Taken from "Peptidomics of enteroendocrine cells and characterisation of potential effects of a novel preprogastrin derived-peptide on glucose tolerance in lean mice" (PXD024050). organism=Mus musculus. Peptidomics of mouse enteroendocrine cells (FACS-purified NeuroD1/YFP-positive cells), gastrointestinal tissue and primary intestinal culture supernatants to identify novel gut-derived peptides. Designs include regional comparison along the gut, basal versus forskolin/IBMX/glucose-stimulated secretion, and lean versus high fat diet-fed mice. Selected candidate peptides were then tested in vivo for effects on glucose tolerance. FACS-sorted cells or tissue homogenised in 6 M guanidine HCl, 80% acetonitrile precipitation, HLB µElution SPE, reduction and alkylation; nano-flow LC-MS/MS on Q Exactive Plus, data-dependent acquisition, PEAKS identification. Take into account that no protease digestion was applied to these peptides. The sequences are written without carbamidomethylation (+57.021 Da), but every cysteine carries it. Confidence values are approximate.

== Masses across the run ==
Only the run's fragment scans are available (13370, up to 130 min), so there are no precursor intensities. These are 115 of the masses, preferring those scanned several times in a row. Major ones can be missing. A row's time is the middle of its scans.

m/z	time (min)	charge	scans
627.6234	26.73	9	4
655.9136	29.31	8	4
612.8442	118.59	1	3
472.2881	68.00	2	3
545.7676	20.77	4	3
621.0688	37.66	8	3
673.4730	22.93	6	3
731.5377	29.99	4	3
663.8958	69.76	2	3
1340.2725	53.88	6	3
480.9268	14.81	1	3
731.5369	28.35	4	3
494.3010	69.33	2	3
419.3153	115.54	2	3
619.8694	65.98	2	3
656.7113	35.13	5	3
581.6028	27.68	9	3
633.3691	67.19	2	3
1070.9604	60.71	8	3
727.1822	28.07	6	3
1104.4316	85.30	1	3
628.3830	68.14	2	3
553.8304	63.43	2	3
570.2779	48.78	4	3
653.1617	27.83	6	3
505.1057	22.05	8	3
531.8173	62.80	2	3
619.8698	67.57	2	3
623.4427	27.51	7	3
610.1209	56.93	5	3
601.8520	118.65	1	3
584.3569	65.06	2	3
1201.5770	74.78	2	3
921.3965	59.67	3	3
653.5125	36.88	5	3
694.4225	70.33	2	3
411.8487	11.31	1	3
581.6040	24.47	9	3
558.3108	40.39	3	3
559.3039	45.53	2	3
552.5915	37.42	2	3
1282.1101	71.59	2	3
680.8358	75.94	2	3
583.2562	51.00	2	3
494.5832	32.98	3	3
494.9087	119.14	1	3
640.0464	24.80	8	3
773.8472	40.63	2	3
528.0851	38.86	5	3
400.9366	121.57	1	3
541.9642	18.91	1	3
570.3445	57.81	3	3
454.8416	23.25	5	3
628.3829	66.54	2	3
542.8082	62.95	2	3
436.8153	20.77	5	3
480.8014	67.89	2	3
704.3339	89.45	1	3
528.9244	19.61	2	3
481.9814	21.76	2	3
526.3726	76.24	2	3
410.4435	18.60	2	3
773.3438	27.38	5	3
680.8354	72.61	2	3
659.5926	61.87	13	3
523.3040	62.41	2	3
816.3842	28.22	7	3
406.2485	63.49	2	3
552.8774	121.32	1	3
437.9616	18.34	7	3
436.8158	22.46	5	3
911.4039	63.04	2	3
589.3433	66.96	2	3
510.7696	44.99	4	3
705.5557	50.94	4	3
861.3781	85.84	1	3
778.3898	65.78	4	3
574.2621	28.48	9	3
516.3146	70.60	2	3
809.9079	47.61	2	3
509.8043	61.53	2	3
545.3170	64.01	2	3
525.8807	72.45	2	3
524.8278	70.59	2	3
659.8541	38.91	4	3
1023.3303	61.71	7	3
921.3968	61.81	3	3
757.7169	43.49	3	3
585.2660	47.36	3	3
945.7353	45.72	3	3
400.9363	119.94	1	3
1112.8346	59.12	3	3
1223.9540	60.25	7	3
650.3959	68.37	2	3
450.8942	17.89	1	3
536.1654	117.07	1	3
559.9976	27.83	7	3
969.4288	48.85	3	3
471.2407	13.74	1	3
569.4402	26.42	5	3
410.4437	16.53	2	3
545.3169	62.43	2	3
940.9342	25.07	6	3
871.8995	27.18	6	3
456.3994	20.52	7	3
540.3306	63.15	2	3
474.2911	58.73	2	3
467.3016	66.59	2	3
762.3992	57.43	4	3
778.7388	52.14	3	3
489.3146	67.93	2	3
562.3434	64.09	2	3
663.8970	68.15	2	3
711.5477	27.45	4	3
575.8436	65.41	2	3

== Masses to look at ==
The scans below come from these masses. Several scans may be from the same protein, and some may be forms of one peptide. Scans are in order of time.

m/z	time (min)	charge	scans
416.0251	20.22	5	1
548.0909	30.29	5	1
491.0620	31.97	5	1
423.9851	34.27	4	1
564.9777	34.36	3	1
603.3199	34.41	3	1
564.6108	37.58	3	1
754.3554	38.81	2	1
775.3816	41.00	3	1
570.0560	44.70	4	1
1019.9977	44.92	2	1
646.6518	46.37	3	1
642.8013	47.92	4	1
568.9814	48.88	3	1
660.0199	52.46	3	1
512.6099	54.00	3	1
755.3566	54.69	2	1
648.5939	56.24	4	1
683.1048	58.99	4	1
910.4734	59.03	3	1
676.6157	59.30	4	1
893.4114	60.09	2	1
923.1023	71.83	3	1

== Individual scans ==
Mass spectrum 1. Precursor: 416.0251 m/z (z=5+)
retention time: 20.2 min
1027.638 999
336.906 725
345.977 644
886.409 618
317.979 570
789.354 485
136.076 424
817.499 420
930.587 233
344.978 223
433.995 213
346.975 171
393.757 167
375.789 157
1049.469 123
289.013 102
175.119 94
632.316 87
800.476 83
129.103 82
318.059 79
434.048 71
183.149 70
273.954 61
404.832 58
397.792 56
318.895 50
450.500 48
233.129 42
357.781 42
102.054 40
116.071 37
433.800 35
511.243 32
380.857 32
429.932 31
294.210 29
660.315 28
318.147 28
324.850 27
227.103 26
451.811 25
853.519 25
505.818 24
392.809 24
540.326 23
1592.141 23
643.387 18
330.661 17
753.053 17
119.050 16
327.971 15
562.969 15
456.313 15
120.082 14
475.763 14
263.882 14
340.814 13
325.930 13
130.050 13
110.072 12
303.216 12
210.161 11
Explained peaks:
mz,ion
102.054,immonium E
136.076,immonium Y
175.119,y1
227.103,int(EP)
294.210,y4(2+)
303.216,y2
330.661,b5(2+)
505.818,y8-17(2+)
632.316,a5
660.315,b5
789.354,b6
800.476,y6-17
817.499,y6
886.409,b7
930.587,y7
1027.638,y8
1049.469,b8
Proposed peptide: PDRQYEPYPITEKRKR
Conf.: 0.99
Protein: Secretogranin-1 (Chgb, P16014)

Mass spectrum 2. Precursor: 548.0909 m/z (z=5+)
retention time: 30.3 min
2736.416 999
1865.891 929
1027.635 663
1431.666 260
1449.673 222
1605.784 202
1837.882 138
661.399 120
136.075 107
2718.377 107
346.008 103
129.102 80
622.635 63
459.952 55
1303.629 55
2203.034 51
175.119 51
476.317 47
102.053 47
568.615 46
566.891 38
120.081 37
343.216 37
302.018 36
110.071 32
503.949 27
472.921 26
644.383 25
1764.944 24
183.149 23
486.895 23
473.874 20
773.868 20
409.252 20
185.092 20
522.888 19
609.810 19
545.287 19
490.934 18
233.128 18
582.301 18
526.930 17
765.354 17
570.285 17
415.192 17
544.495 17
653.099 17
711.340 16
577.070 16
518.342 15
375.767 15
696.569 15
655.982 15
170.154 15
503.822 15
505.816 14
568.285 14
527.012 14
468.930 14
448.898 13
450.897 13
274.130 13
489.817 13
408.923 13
Compared with scan 1, the neutral mass is about 660.33 Da heavier. The peaks in common include that scan's y1 and y8. Shifted by that mass: scan 1's b6 to 1449.673 (b11 here).
Explained peaks:
mz,ion
102.053,a1
120.081,immonium F
136.075,immonium Y
175.119,y1
343.216,y8(3+)
409.252,y6(2+)
570.285,b9-18(2+)
644.383,y10(2+)
765.354,b12-17(2+)
773.868,b12(2+)
1027.635,y8
1431.666,b11-18
1449.673,b11
2736.416,prec
Proposed peptide: EEVRFPDRQYEPYPITEKRKR
Conf.: 0.90
Protein: Secretogranin-1 (Chgb, P16014)

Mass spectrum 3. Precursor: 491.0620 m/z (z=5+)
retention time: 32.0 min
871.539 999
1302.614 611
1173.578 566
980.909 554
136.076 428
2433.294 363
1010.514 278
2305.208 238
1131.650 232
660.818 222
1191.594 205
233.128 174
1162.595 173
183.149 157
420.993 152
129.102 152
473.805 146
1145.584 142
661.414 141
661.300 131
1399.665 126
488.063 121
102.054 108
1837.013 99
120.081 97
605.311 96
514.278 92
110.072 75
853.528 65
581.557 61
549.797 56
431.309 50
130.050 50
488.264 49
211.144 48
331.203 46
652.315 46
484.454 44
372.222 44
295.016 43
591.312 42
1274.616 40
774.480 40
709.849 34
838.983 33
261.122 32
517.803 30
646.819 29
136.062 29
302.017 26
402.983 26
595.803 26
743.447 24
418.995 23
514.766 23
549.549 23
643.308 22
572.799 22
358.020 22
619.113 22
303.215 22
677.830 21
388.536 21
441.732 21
Explained peaks:
mz,ion
102.054,a1
120.081,immonium F
129.102,y1-18
136.076,immonium Y
183.149,int(PI-28)
211.144,int(PI)
233.128,int(PY-28)
261.122,int(PY)
303.215,y2
331.203,y5(2+)
431.309,y3
441.732,b7-18(2+)
514.278,b4-18
514.766,b8(2+)
517.803,y8(2+)
652.315,b10-17(2+)
660.818,b10(2+)
774.480,y6
853.528,y7-18
871.539,y7
1010.514,b8-18
1131.650,y9
1173.578,b9-18
1191.594,b9
1302.614,b10-18
1399.665,b11-18
2305.208,b18
Proposed peptide: EVRFPDRQYEPYPITEKRK
Conf.: 0.99
Protein: Secretogranin-1 (Chgb, P16014)

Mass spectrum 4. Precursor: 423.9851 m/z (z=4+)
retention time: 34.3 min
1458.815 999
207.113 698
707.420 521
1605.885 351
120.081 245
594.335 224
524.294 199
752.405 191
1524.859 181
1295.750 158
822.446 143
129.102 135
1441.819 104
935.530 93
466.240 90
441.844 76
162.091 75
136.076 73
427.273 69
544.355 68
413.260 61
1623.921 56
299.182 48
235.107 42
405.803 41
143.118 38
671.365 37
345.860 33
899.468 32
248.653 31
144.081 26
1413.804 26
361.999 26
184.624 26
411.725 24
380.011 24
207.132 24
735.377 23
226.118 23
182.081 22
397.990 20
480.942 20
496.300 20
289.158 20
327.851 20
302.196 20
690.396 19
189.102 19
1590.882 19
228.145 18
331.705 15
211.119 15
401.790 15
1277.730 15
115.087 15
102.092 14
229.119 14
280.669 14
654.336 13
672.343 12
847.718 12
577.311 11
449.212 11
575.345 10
Explained peaks:
mz,ion
120.081,immonium F
136.076,immonium Y
182.081,y1
207.113,a2
226.118,int(PQ)
228.145,int(AR)
229.119,int(LD)
235.107,b2
289.158,y4-17(2+)
299.182,int(ARA)
411.725,y6(2+)
413.260,int(KRQ)
449.212,y3-17
466.240,y3
577.311,y4-17
594.335,y4
690.396,y5-17
707.420,y5
822.446,y6
935.530,y7
1458.815,y12
1605.885,y13
Proposed peptide: SFARAPQLDLKRQY
Conf.: 0.99
Protein: Secretogranin-1 (Chgb, P16014)

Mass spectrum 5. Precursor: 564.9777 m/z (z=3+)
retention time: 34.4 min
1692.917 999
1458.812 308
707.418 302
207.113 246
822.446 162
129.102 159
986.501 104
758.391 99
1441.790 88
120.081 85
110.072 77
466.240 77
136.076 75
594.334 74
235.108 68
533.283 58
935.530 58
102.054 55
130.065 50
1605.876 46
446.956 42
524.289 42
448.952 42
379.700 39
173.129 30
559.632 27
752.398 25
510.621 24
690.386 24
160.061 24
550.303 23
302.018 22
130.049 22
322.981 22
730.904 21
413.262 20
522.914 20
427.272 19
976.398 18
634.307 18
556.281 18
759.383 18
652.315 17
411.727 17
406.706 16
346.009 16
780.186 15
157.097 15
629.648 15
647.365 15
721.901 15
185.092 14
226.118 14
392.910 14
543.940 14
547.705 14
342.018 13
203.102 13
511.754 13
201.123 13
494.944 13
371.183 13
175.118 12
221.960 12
Same neutral mass as scan 4, in a different charge state and at about the same time. Shared peaks include that scan's y3, y4, y5, y6, y6(2+), y7, y12 and y13.
Explained peaks:
mz,ion
120.081,immonium F
136.076,immonium Y
207.113,a2
226.118,int(PQ)
235.108,b2
371.183,b7-17(2+)
379.700,b7(2+)
411.727,y6(2+)
413.262,int(KRQ)
466.240,y3
533.283,b5
550.303,b10(2+)
594.334,y4
690.386,y5-17
707.418,y5
758.391,b7
822.446,y6
935.530,y7
986.501,b9
1441.790,y12-17
1458.812,y12
1605.876,y13
1692.917,prec
Proposed peptide: SFARAPQLDLKRQY
Conf.: 0.99
Protein: Secretogranin-1 (Chgb, P16014)

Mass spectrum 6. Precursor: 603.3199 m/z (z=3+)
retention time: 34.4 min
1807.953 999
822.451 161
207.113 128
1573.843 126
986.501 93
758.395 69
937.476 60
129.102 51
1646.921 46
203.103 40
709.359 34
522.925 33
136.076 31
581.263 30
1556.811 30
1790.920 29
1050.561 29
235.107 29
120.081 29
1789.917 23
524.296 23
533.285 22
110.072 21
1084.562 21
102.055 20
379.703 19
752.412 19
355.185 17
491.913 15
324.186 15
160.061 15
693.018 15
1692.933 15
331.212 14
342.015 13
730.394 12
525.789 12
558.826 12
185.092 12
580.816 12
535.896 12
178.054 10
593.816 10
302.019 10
Relative to scan 4, this peptide measures about 115.03 Da heavier. The peaks in common include scan 4's b2. Shifted by that mass: that scan's y3 to 581.263 (y4 here), y4 to 709.359 (y5 here), y5 to 822.451 (y6 here), y6 to 937.476 (y7 here), y7 to 1050.561 (y8 here).
Explained peaks:
mz,ion
120.081,immonium F
136.076,immonium Y
207.113,a2
235.107,b2
355.185,y5(2+)
379.703,b7(2+)
525.789,y8(2+)
533.285,b5
580.816,y9-18(2+)
581.263,y4
709.359,y5
758.395,b7
822.451,y6
937.476,y7
986.501,b9
1050.561,y8
1556.811,y13-17
1573.843,y13
1807.953,prec
Proposed peptide: SFARAPQLDLKRQYD
Conf.: 0.99
Protein: Secretogranin-1 (Chgb, P16014)

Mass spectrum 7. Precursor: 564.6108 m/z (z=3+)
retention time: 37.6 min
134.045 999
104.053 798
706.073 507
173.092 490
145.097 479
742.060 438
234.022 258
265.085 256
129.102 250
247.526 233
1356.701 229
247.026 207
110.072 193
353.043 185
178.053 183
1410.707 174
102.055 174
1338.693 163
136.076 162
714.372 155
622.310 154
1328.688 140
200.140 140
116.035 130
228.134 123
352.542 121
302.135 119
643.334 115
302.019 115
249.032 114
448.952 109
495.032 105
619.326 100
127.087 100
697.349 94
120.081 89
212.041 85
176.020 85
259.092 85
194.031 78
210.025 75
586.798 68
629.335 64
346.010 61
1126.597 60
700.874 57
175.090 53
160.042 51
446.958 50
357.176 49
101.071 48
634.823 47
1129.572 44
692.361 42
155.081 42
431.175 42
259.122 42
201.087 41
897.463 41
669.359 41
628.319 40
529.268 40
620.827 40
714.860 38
Explained peaks:
mz,ion
102.055,immonium E
104.053,immonium M
116.035,y1-18
134.045,y1
145.097,a2
155.081,b2-18
173.092,b2
200.140,int(NL-28)
201.087,int(AE)
228.134,int(NL)
259.092,int(EE)
265.085,y2
302.135,b3
357.176,int(LEN)
431.175,b4
586.798,b10(2+)
634.823,b11-17(2+)
643.334,b11(2+)
669.359,b6-18
714.372,b13(2+)
1338.693,b12-18
1356.701,b12
1410.707,b13-17
Proposed peptide: TAEEKKELENLAAMD
Conf.: 0.99
Protein: Secretogranin-1 (Chgb, P16014)

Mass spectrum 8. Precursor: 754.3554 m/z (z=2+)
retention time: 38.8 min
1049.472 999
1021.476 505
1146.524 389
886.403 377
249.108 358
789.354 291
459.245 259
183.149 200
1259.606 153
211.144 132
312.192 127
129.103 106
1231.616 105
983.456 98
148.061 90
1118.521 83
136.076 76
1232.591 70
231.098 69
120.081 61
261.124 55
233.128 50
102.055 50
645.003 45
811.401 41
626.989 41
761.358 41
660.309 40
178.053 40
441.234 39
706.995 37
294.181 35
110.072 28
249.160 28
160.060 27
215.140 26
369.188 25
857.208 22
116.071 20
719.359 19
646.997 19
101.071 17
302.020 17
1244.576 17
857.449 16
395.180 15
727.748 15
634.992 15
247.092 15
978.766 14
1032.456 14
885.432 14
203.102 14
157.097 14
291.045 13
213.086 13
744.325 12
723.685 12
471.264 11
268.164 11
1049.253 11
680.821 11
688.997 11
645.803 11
Relative to scan 1, this peptide measures about 568.39 Da lighter. Shared peaks include that scan's b5, b6, b7 and b8. Shifted by that mass: scan 1's y6 to 249.108 (y2 here), y8 to 459.245 (y4 here).
Explained peaks:
mz,ion
101.071,immonium Q
102.055,immonium E
136.076,immonium Y
148.061,y1
183.149,int(PI-28)
211.144,int(PI)
213.086,b2
215.140,int(IT)
231.098,y2-18
233.128,int(PY-28)
249.108,y2
261.124,int(PY)
294.181,int(PIT-18)
312.192,int(PIT)
369.188,b3
395.180,b6(2+)
441.234,y4-18
459.245,y4
471.264,int(PYPI)
660.309,b5
719.359,y6
761.358,a6
789.354,b6
886.403,b7
1021.476,a8
1049.472,b8
1118.521,a9
1146.524,b9
1231.616,a10
1259.606,b10
Proposed peptide: PDRQYEPYPITE
Conf.: 0.99
Protein: Secretogranin-1 (Chgb, P16014)

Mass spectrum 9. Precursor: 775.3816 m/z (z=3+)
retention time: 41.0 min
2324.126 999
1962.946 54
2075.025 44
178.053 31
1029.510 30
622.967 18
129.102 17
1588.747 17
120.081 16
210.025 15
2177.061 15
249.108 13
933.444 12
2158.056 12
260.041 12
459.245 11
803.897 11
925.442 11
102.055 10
Relative to scan 8, the neutral mass is about 816.43 Da heavier. Shared peaks include scan 8's y2 and y4. Moved by the same mass: that scan's b2 to 1029.510 (b8 here), b9 to 1962.946 (b15 here).
Explained peaks:
mz,ion
102.055,immonium E
120.081,immonium F
249.108,y2
459.245,y4
933.444,b14(2+)
1029.510,b8
1588.747,b12-17
1962.946,b15
2177.061,b17
2324.126,prec
Proposed peptide: REEVRFPDRQYEPYPITE
Conf.: 0.90
Protein: Secretogranin-1 (Chgb, P16014)

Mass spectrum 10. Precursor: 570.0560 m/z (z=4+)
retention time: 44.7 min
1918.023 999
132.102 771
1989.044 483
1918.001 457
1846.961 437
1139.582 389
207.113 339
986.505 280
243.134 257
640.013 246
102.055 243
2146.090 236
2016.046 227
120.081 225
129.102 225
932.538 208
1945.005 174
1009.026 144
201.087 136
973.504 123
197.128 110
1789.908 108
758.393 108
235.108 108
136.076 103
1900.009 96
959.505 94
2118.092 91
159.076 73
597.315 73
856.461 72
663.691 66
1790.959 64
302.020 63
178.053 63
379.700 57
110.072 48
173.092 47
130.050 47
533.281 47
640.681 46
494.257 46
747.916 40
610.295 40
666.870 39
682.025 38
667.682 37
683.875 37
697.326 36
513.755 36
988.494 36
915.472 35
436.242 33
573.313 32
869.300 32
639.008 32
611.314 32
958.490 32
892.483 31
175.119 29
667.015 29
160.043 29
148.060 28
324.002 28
Relative to scan 6, this peptide measures about 469.26 Da heavier. The peaks in common include scan 6's b2, b5, b7, b7(2+) and b9.
Explained peaks:
mz,ion
102.055,immonium E
120.081,immonium F
132.102,y1
136.076,immonium Y
207.113,a2
235.108,b2
243.134,y2-18
379.700,b7(2+)
436.242,b8(2+)
533.281,b5
597.315,b15(3+)
683.875,b12-17(2+)
747.916,b13-17(2+)
758.393,b7
915.472,b16-17(2+)
973.504,b17(2+)
986.505,b9
1009.026,b18(2+)
1789.908,b15
1846.961,b16
2118.092,a19
2146.090,b19
Proposed peptide: SFARAPQLDLKRQYDGVAEL
Conf.: 0.99
Protein: Secretogranin-1 (Chgb, P16014)

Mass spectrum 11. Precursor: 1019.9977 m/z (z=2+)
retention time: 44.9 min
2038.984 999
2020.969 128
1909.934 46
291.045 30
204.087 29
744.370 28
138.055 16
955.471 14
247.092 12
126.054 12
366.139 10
Explained peaks:
mz,ion
744.370,b6
955.471,y15(2+)
1909.934,y15
2038.984,prec
Proposed peptide: EVRFPDRQYEPYPITE
Conf.: 0.60
Protein: Secretogranin-1 (Chgb, P16014), if the peptide is right

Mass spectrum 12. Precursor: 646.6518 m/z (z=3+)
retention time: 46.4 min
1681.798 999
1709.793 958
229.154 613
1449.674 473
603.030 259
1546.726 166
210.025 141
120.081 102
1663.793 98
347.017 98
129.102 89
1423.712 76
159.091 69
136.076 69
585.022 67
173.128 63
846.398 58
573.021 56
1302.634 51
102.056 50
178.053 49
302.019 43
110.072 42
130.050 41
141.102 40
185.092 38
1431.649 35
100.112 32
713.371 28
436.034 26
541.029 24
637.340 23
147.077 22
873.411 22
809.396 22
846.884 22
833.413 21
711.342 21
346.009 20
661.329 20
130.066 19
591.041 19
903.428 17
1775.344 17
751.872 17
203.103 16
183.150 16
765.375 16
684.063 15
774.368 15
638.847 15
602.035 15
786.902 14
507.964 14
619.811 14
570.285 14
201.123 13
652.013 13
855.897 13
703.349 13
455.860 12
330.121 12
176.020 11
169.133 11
Explained peaks:
mz,ion
102.056,a1
120.081,immonium F
136.076,immonium Y
229.154,y2
570.285,b9-18(2+)
661.329,b5
846.398,b13-18(2+)
846.884,b13-17(2+)
873.411,b7
1449.674,b11
1546.726,b12
1681.798,a13
1709.793,b13
Proposed peptide: EEVRFPDRQYEPYPI
Conf.: 0.85
Protein: Secretogranin-1 (Chgb, P16014)

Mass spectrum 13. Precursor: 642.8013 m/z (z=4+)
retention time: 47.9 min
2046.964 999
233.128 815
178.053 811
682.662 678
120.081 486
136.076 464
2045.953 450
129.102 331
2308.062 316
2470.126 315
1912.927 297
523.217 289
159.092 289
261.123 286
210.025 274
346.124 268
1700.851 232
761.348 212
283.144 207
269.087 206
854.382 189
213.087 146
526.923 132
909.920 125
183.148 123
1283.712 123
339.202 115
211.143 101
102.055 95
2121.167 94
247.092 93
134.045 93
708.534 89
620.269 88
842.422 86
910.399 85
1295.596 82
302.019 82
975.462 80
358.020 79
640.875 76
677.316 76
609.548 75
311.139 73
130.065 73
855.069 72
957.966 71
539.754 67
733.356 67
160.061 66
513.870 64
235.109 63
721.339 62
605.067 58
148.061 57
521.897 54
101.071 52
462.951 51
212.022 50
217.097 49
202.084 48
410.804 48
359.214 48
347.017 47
Explained peaks:
mz,ion
101.071,immonium Q
102.055,immonium E
120.081,immonium F
134.045,y1
136.076,immonium Y
159.092,immonium W
183.148,int(PL-28)
211.143,int(PL)
213.087,int(DP)
233.128,a2
261.123,b2
283.144,int(YF-28)
311.139,int(YF)
339.202,int(PLQ)
346.124,y3
523.217,b4
620.269,b5
682.662,y17(3+)
733.356,b6
761.348,y13(2+)
854.382,y14(2+)
2045.953,y17
2046.964,y17 iso1
2308.062,y19
Proposed peptide: PYFDPLQWKNSDFEKRGNPDD
Conf.: 0.90
Protein: Secretogranin-1 (Chgb, P16014)

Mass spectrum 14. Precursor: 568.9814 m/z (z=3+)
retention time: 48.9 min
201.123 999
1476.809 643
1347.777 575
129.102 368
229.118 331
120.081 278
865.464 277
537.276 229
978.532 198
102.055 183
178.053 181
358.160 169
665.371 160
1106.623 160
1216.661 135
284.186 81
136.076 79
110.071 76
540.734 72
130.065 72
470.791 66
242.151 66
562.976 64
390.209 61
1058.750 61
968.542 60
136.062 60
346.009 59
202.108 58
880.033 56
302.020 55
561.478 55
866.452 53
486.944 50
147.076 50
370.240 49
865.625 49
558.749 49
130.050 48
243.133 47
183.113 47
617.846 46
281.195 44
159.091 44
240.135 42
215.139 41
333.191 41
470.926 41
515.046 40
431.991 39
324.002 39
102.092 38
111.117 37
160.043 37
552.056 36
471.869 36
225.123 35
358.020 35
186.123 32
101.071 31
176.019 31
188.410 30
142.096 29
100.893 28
Explained peaks:
mz,ion
101.071,immonium Q
102.055,immonium E
120.081,immonium F
201.123,a2
215.139,int(LE-28)
225.123,int(LE-18)
229.118,b2
242.151,int(LQ)
243.133,int(LE)
333.191,y5(2+)
358.160,b3
390.209,y3
537.276,y4
562.976,prec-18(3+)
617.846,y10(2+)
665.371,y5
865.464,y7
978.532,y8
1106.623,y9
1216.661,y10-18
1347.777,y11
1476.809,y12
Proposed peptide: DLELQKIAEKFSQR
Conf.: 0.99
Protein: Secretogranin-1 (Chgb, P16014)

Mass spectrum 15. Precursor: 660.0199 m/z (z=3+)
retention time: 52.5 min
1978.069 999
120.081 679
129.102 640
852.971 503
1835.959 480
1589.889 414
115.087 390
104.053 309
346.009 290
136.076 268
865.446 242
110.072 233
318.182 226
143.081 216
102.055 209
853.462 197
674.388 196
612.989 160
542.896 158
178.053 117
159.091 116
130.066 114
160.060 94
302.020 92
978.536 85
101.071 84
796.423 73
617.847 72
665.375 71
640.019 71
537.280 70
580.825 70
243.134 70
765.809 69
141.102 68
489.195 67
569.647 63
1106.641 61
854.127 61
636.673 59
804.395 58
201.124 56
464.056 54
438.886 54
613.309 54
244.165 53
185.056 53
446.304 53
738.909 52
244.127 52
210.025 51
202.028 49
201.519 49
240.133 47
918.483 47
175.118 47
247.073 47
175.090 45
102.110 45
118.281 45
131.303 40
Compared with scan 14, the neutral mass is about 273.12 Da heavier. The peaks in common include scan 14's y4, y5, y7, y8, y9 and y10(2+).
Explained peaks:
mz,ion
101.071,immonium Q
102.055,immonium E
104.053,immonium M
115.087,a2
120.081,immonium F
143.081,b2
175.118,y1
243.134,int(LE)
247.073,int(MD)
537.280,y4
617.847,y10(2+)
665.375,y5
674.388,y11(2+)
738.909,y12(2+)
852.971,y14(2+)
865.446,y7
918.483,y15(2+)
978.536,y8
1106.641,y9
1589.889,y13
1835.959,y15
Proposed peptide: AAMDLELQKIAEKFSQR
Conf.: 0.99
Protein: Secretogranin-1 (Chgb, P16014)

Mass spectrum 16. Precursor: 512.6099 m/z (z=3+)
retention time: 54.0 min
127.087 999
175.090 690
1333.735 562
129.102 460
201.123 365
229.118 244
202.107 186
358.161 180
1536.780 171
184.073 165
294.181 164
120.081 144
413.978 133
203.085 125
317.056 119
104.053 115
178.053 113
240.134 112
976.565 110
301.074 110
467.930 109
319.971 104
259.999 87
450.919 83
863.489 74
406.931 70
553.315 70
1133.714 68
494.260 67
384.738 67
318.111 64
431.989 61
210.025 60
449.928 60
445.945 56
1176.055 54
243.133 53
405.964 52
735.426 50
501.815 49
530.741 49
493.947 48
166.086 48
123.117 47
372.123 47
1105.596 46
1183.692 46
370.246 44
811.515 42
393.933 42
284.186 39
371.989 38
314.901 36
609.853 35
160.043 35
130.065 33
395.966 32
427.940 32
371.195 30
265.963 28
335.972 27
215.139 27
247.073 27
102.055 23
Explained peaks:
mz,ion
102.055,immonium E
104.053,immonium M
120.081,immonium F
166.086,y1
175.090,a2
203.085,b2
294.181,y2
318.111,b3
358.161,int(DLE)
370.246,int(LQK)
494.260,y4
553.315,y9(2+)
609.853,y10(2+)
735.426,y6
863.489,y7
976.565,y8
1333.735,y11
Proposed peptide: AMDLELQKIAEKF
Conf.: 0.99
Protein: Secretogranin-1 (Chgb, P16014)

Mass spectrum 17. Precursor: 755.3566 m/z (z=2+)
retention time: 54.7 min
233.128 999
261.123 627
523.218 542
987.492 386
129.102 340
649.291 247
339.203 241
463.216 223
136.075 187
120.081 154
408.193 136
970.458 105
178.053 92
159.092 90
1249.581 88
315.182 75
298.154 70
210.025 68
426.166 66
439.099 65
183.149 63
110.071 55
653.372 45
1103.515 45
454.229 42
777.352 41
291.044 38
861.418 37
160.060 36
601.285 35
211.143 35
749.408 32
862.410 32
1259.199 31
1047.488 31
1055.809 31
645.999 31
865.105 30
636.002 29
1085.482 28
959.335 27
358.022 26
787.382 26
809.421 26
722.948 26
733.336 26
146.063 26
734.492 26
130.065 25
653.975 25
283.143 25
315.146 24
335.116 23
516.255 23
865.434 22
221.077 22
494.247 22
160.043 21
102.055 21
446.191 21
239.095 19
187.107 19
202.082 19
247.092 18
Relative to scan 13, this peptide measures about 1058.48 Da lighter. Recurring here: that scan's b2 and b4. Moved by the same mass: scan 13's y17 to 987.492 (y8 here), y19 to 1249.581 (y10 here).
Explained peaks:
mz,ion
120.081,immonium F
136.075,immonium Y
159.092,immonium W
183.149,int(PL-28)
202.082,int(NS)
211.143,int(PL)
221.077,y2
233.128,a2
261.123,b2
315.146,int(QW)
315.182,int(WK)
335.116,y3
339.203,int(PLQ)
408.193,b3
426.166,int(YFD)
446.191,y4-17
454.229,int(DPLQ)
463.216,y4
494.247,y8(2+)
516.255,int(WKNS)
523.218,b4
649.291,y5
653.372,int(PLQWK)
777.352,y6
861.418,b7
970.458,y8-17
987.492,y8
1047.488,b8
1085.482,y9-17
1249.581,y10
Proposed peptide: PYFDPLQWKNSD
Conf.: 0.99
Protein: Secretogranin-1 (Chgb, P16014)

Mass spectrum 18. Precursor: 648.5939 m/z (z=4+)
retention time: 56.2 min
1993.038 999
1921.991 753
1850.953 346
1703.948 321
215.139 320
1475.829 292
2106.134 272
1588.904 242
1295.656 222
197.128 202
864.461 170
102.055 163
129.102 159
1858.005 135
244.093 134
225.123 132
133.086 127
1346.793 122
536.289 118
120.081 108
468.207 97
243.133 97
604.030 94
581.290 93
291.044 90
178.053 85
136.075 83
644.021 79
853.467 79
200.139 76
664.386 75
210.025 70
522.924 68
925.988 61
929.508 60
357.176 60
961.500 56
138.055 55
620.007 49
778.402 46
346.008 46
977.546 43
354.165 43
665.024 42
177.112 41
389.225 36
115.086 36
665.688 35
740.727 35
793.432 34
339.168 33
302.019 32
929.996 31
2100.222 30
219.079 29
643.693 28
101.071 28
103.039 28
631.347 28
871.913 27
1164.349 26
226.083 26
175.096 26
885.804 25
Explained peaks:
mz,ion
101.071,immonium Q
102.055,a1
120.081,immonium F
215.139,a2
219.079,int(AM[Oxidation])
225.123,b2-18
226.083,int(EN-18)
243.133,b2
244.093,int(EN)
339.168,int(LEN-18)
354.165,b3-18
357.176,int(LEN)
389.225,y3
468.207,b4-18
536.289,y4
581.290,b5-18
664.386,y5
665.024,y17(3+)
740.727,y19(3+)
793.432,y6
864.461,y7
925.988,y15(2+)
929.508,y16-64(2+)
961.500,y16(2+)
977.546,y8
1346.793,y11
1475.829,y12
1588.904,y13
1703.948,y14
1850.953,y15
1858.005,y16-64
1921.991,y16
1993.038,y17
2106.134,y18
Proposed peptide: ELENLAAM[Oxidation]DLELQKIAEKFSQR-[Amidated]
Conf.: 0.99
Protein: Secretogranin-1 (Chgb, P16014)

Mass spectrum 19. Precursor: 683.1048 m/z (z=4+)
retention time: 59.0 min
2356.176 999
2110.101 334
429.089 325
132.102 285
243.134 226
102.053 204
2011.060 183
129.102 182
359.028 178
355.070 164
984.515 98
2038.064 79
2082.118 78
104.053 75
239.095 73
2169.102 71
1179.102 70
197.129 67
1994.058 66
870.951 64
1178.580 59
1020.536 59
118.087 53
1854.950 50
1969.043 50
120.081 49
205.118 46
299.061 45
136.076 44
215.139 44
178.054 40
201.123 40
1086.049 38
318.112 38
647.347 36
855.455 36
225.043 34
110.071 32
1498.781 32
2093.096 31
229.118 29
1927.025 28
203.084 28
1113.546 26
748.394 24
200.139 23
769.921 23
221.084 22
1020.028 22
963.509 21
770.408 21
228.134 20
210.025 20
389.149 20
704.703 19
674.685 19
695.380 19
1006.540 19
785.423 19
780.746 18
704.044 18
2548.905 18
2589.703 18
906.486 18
Explained peaks:
mz,ion
104.053,immonium M
132.102,y1
197.129,int(LT-18)
200.139,int(NL-28)
201.123,int(DL-28)
203.084,int(AM)
215.139,int(LT)
228.134,int(NL)
229.118,int(DL)
243.134,y2-18
318.112,int(AMD)
389.149,int(AAMD)
704.044,b19(3+)
855.455,b8
870.951,b15(2+)
984.515,b9
1020.028,b18(2+)
1113.546,b10
1178.580,b21(2+)
1498.781,b13
1854.950,b16
2082.118,a19
2093.096,b19-17
2110.101,b19
2356.176,b21
Proposed peptide: ADQRVLTAEEKKELENLAAMDLEL
Conf.: 0.90
Protein: Secretogranin-1 (Chgb, P16014)

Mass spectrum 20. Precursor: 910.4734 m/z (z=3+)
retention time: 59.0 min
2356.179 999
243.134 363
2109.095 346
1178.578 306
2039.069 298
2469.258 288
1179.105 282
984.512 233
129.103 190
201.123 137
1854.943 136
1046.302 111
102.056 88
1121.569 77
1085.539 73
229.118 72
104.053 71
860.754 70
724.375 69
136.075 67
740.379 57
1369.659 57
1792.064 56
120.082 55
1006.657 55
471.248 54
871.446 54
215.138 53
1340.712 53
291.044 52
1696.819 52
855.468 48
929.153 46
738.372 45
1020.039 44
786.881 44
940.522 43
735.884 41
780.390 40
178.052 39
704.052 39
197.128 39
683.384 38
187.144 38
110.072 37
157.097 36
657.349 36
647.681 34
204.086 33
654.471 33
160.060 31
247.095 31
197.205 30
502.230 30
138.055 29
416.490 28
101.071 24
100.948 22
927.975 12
Same neutral mass as scan 19, in a different charge state and at about the same time. Shared peaks include that scan's b8, b9, b16, b18(2+), b21 and b21(2+).
Explained peaks:
mz,ion
101.071,immonium Q
102.056,immonium E
104.053,immonium M
187.144,int(LT-28)
197.128,int(LT-18)
201.123,int(DL-28)
215.138,int(LT)
229.118,int(DL)
243.134,y2-18
471.248,y4-18
683.384,b6
735.884,y13-18(2+)
855.468,b8
927.975,b16(2+)
984.512,b9
1020.039,b18(2+)
1121.569,y20-17(2+)
1178.578,b21(2+)
1854.943,b16
2039.069,b18
2356.179,b21
2469.258,b22
Proposed peptide: ADQRVLTAEEKKELENLAAMDLEL
Conf.: 0.90
Protein: Secretogranin-1 (Chgb, P16014)

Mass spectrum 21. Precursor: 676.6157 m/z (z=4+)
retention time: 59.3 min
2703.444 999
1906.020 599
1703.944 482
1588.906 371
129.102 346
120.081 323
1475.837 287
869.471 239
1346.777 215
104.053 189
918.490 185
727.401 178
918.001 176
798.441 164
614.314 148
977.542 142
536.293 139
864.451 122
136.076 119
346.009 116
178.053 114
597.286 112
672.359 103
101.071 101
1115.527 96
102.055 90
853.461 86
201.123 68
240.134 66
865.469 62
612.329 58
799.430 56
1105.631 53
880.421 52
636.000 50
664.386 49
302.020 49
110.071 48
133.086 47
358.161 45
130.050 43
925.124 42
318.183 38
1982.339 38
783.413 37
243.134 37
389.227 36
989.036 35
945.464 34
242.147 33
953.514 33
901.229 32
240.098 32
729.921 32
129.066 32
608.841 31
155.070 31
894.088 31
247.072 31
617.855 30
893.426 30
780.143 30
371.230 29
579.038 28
Relative to scan 18, the neutral mass is about 112.09 Da heavier. Recurring here: scan 18's y3, y4, y5, y8, y11, y12, y13 and y14.
Explained peaks:
mz,ion
101.071,immonium Q
102.055,immonium E
104.053,immonium M
120.081,immonium F
240.134,b2-18
242.147,int(LQ)
243.134,int(EL)
358.161,int(DLE)
371.230,b3
389.227,y3
536.293,y4
597.286,b5-17
608.841,y10-17(2+)
612.329,y15(3+)
614.314,b5
636.000,y16(3+)
664.386,y5
672.359,prec-17(4+)
727.401,b6
798.441,b7
869.471,b8
918.001,y15(2+)
953.514,y16(2+)
977.542,y8
989.036,y17(2+)
1105.631,y9
1115.527,b10
1346.777,y11
1475.837,y12
1588.906,y13
1703.944,y14
1906.020,y16
2703.444,prec
Proposed peptide: KELENLAAMDLELQKIAEKFSQR-[Amidated]
Conf.: 0.99
Protein: Secretogranin-1 (Chgb, P16014)

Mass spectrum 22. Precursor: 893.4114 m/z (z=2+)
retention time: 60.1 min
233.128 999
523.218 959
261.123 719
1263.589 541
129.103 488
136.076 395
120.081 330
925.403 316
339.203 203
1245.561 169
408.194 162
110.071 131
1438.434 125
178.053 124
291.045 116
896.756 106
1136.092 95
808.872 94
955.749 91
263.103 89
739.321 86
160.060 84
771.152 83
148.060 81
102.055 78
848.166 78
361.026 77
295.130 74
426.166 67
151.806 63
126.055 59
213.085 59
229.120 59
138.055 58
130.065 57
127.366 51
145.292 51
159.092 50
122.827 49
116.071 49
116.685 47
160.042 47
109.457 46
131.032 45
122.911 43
Relative to scan 17, this peptide measures about 276.11 Da heavier. Shared peaks include scan 17's b2, b3 and b4. Moved by the same mass: that scan's y4 to 739.321 (y6 here), y5 to 925.403 (y7 here), y8 to 1263.589 (y10 here).
Explained peaks:
mz,ion
102.055,immonium E
120.081,immonium F
136.076,immonium Y
148.060,y1
159.092,immonium W
213.085,int(DP)
233.128,a2
261.123,b2
263.103,int(FD)
295.130,y2
339.203,int(PLQ)
408.194,b3
426.166,int(YFD)
523.218,b4
739.321,y6
925.403,y7
1263.589,y10
Proposed peptide: PYFDPLQWKNSDFE
Conf.: 0.99
Protein: Secretogranin-1 (Chgb, P16014)

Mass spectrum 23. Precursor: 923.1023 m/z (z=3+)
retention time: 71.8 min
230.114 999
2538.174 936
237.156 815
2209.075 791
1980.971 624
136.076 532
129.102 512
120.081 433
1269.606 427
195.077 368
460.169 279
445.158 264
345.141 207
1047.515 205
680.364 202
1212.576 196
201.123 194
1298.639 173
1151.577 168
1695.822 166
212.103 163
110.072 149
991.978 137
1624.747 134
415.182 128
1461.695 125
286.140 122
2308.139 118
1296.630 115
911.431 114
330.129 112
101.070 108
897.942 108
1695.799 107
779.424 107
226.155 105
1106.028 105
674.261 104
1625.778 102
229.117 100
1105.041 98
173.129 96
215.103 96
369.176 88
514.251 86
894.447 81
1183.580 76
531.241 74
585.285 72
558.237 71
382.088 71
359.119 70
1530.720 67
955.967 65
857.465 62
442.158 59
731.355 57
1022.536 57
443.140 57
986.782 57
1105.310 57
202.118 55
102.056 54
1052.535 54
Explained peaks:
mz,ion
101.070,immonium Q
102.056,immonium E
120.081,immonium F
136.076,immonium Y
173.129,int(SL-28)
201.123,int(SL)
202.118,a2
212.103,b2-18
215.103,int(DV)
229.117,int(DI)
230.114,b2
286.140,int(ADV)
330.129,int(DDV)
345.141,b3
359.119,int(QDD)
415.182,int(DIAD)
442.158,b4-18
443.140,b4-17
445.158,int(DDVD)
460.169,b4
674.261,b6
680.364,y6
731.355,y12(2+)
779.424,y7
894.447,y8
897.942,y15(2+)
1022.536,y9
1047.515,y18(2+)
1105.041,y19(2+)
1151.577,y10
1269.606,y22(2+)
1298.639,y11
1695.822,y14
1980.971,y17
2209.075,y19
2308.139,y20
2538.174,y22
Proposed peptide: TQDDVDIADVAYYFEKDVKGESLF
Conf.: 0.99
Protein: Epithelial cell adhesion molecule (Epcam, Q99JW5)

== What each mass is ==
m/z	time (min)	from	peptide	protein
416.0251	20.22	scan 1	PDRQYEPYPITEKRKR	Chgb
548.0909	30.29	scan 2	EEVRFPDRQYEPYPITEKRKR	Chgb
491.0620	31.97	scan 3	EVRFPDRQYEPYPITEKRK	Chgb
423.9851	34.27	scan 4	SFARAPQLDLKRQY	Chgb
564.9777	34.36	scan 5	SFARAPQLDLKRQY	Chgb
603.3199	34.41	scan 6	SFARAPQLDLKRQYD	Chgb
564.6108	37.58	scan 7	TAEEKKELENLAAMD	Chgb
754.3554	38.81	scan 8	PDRQYEPYPITE	Chgb
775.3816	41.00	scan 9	REEVRFPDRQYEPYPITE	Chgb
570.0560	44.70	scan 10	SFARAPQLDLKRQYDGVAEL	Chgb
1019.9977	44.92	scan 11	EVRFPDRQYEPYPITE (uncertain)	Chgb, if the peptide is right
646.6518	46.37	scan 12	EEVRFPDRQYEPYPI	Chgb
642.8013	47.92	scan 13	PYFDPLQWKNSDFEKRGNPDD	Chgb
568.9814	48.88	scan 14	DLELQKIAEKFSQR	Chgb
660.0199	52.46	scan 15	AAMDLELQKIAEKFSQR	Chgb
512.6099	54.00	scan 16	AMDLELQKIAEKF	Chgb
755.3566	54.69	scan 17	PYFDPLQWKNSD	Chgb
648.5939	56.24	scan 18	ELENLAAM[Oxidation]DLELQKIAEKFSQR-[Amidated]	Chgb
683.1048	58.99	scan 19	ADQRVLTAEEKKELENLAAMDLEL	Chgb
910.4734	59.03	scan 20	ADQRVLTAEEKKELENLAAMDLEL	Chgb
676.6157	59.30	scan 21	KELENLAAMDLELQKIAEKFSQR-[Amidated]	Chgb
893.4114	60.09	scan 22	PYFDPLQWKNSDFE	Chgb
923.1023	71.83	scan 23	TQDDVDIADVAYYFEKDVKGESLF	Epcam

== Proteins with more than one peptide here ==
- Scans 1, 2, 3, 4, 5, 6, 7, 8, 9, 10, 12, 13, 14, 15, 16, 17, 18, 19, 20, 21 and 22: 19 peptides of Secretogranin-1 (Chgb, P16014). These scans cover residues 494-515, 522-542, 588-607 and 643-676 of its 677 residues. Scan 11 may belong here too.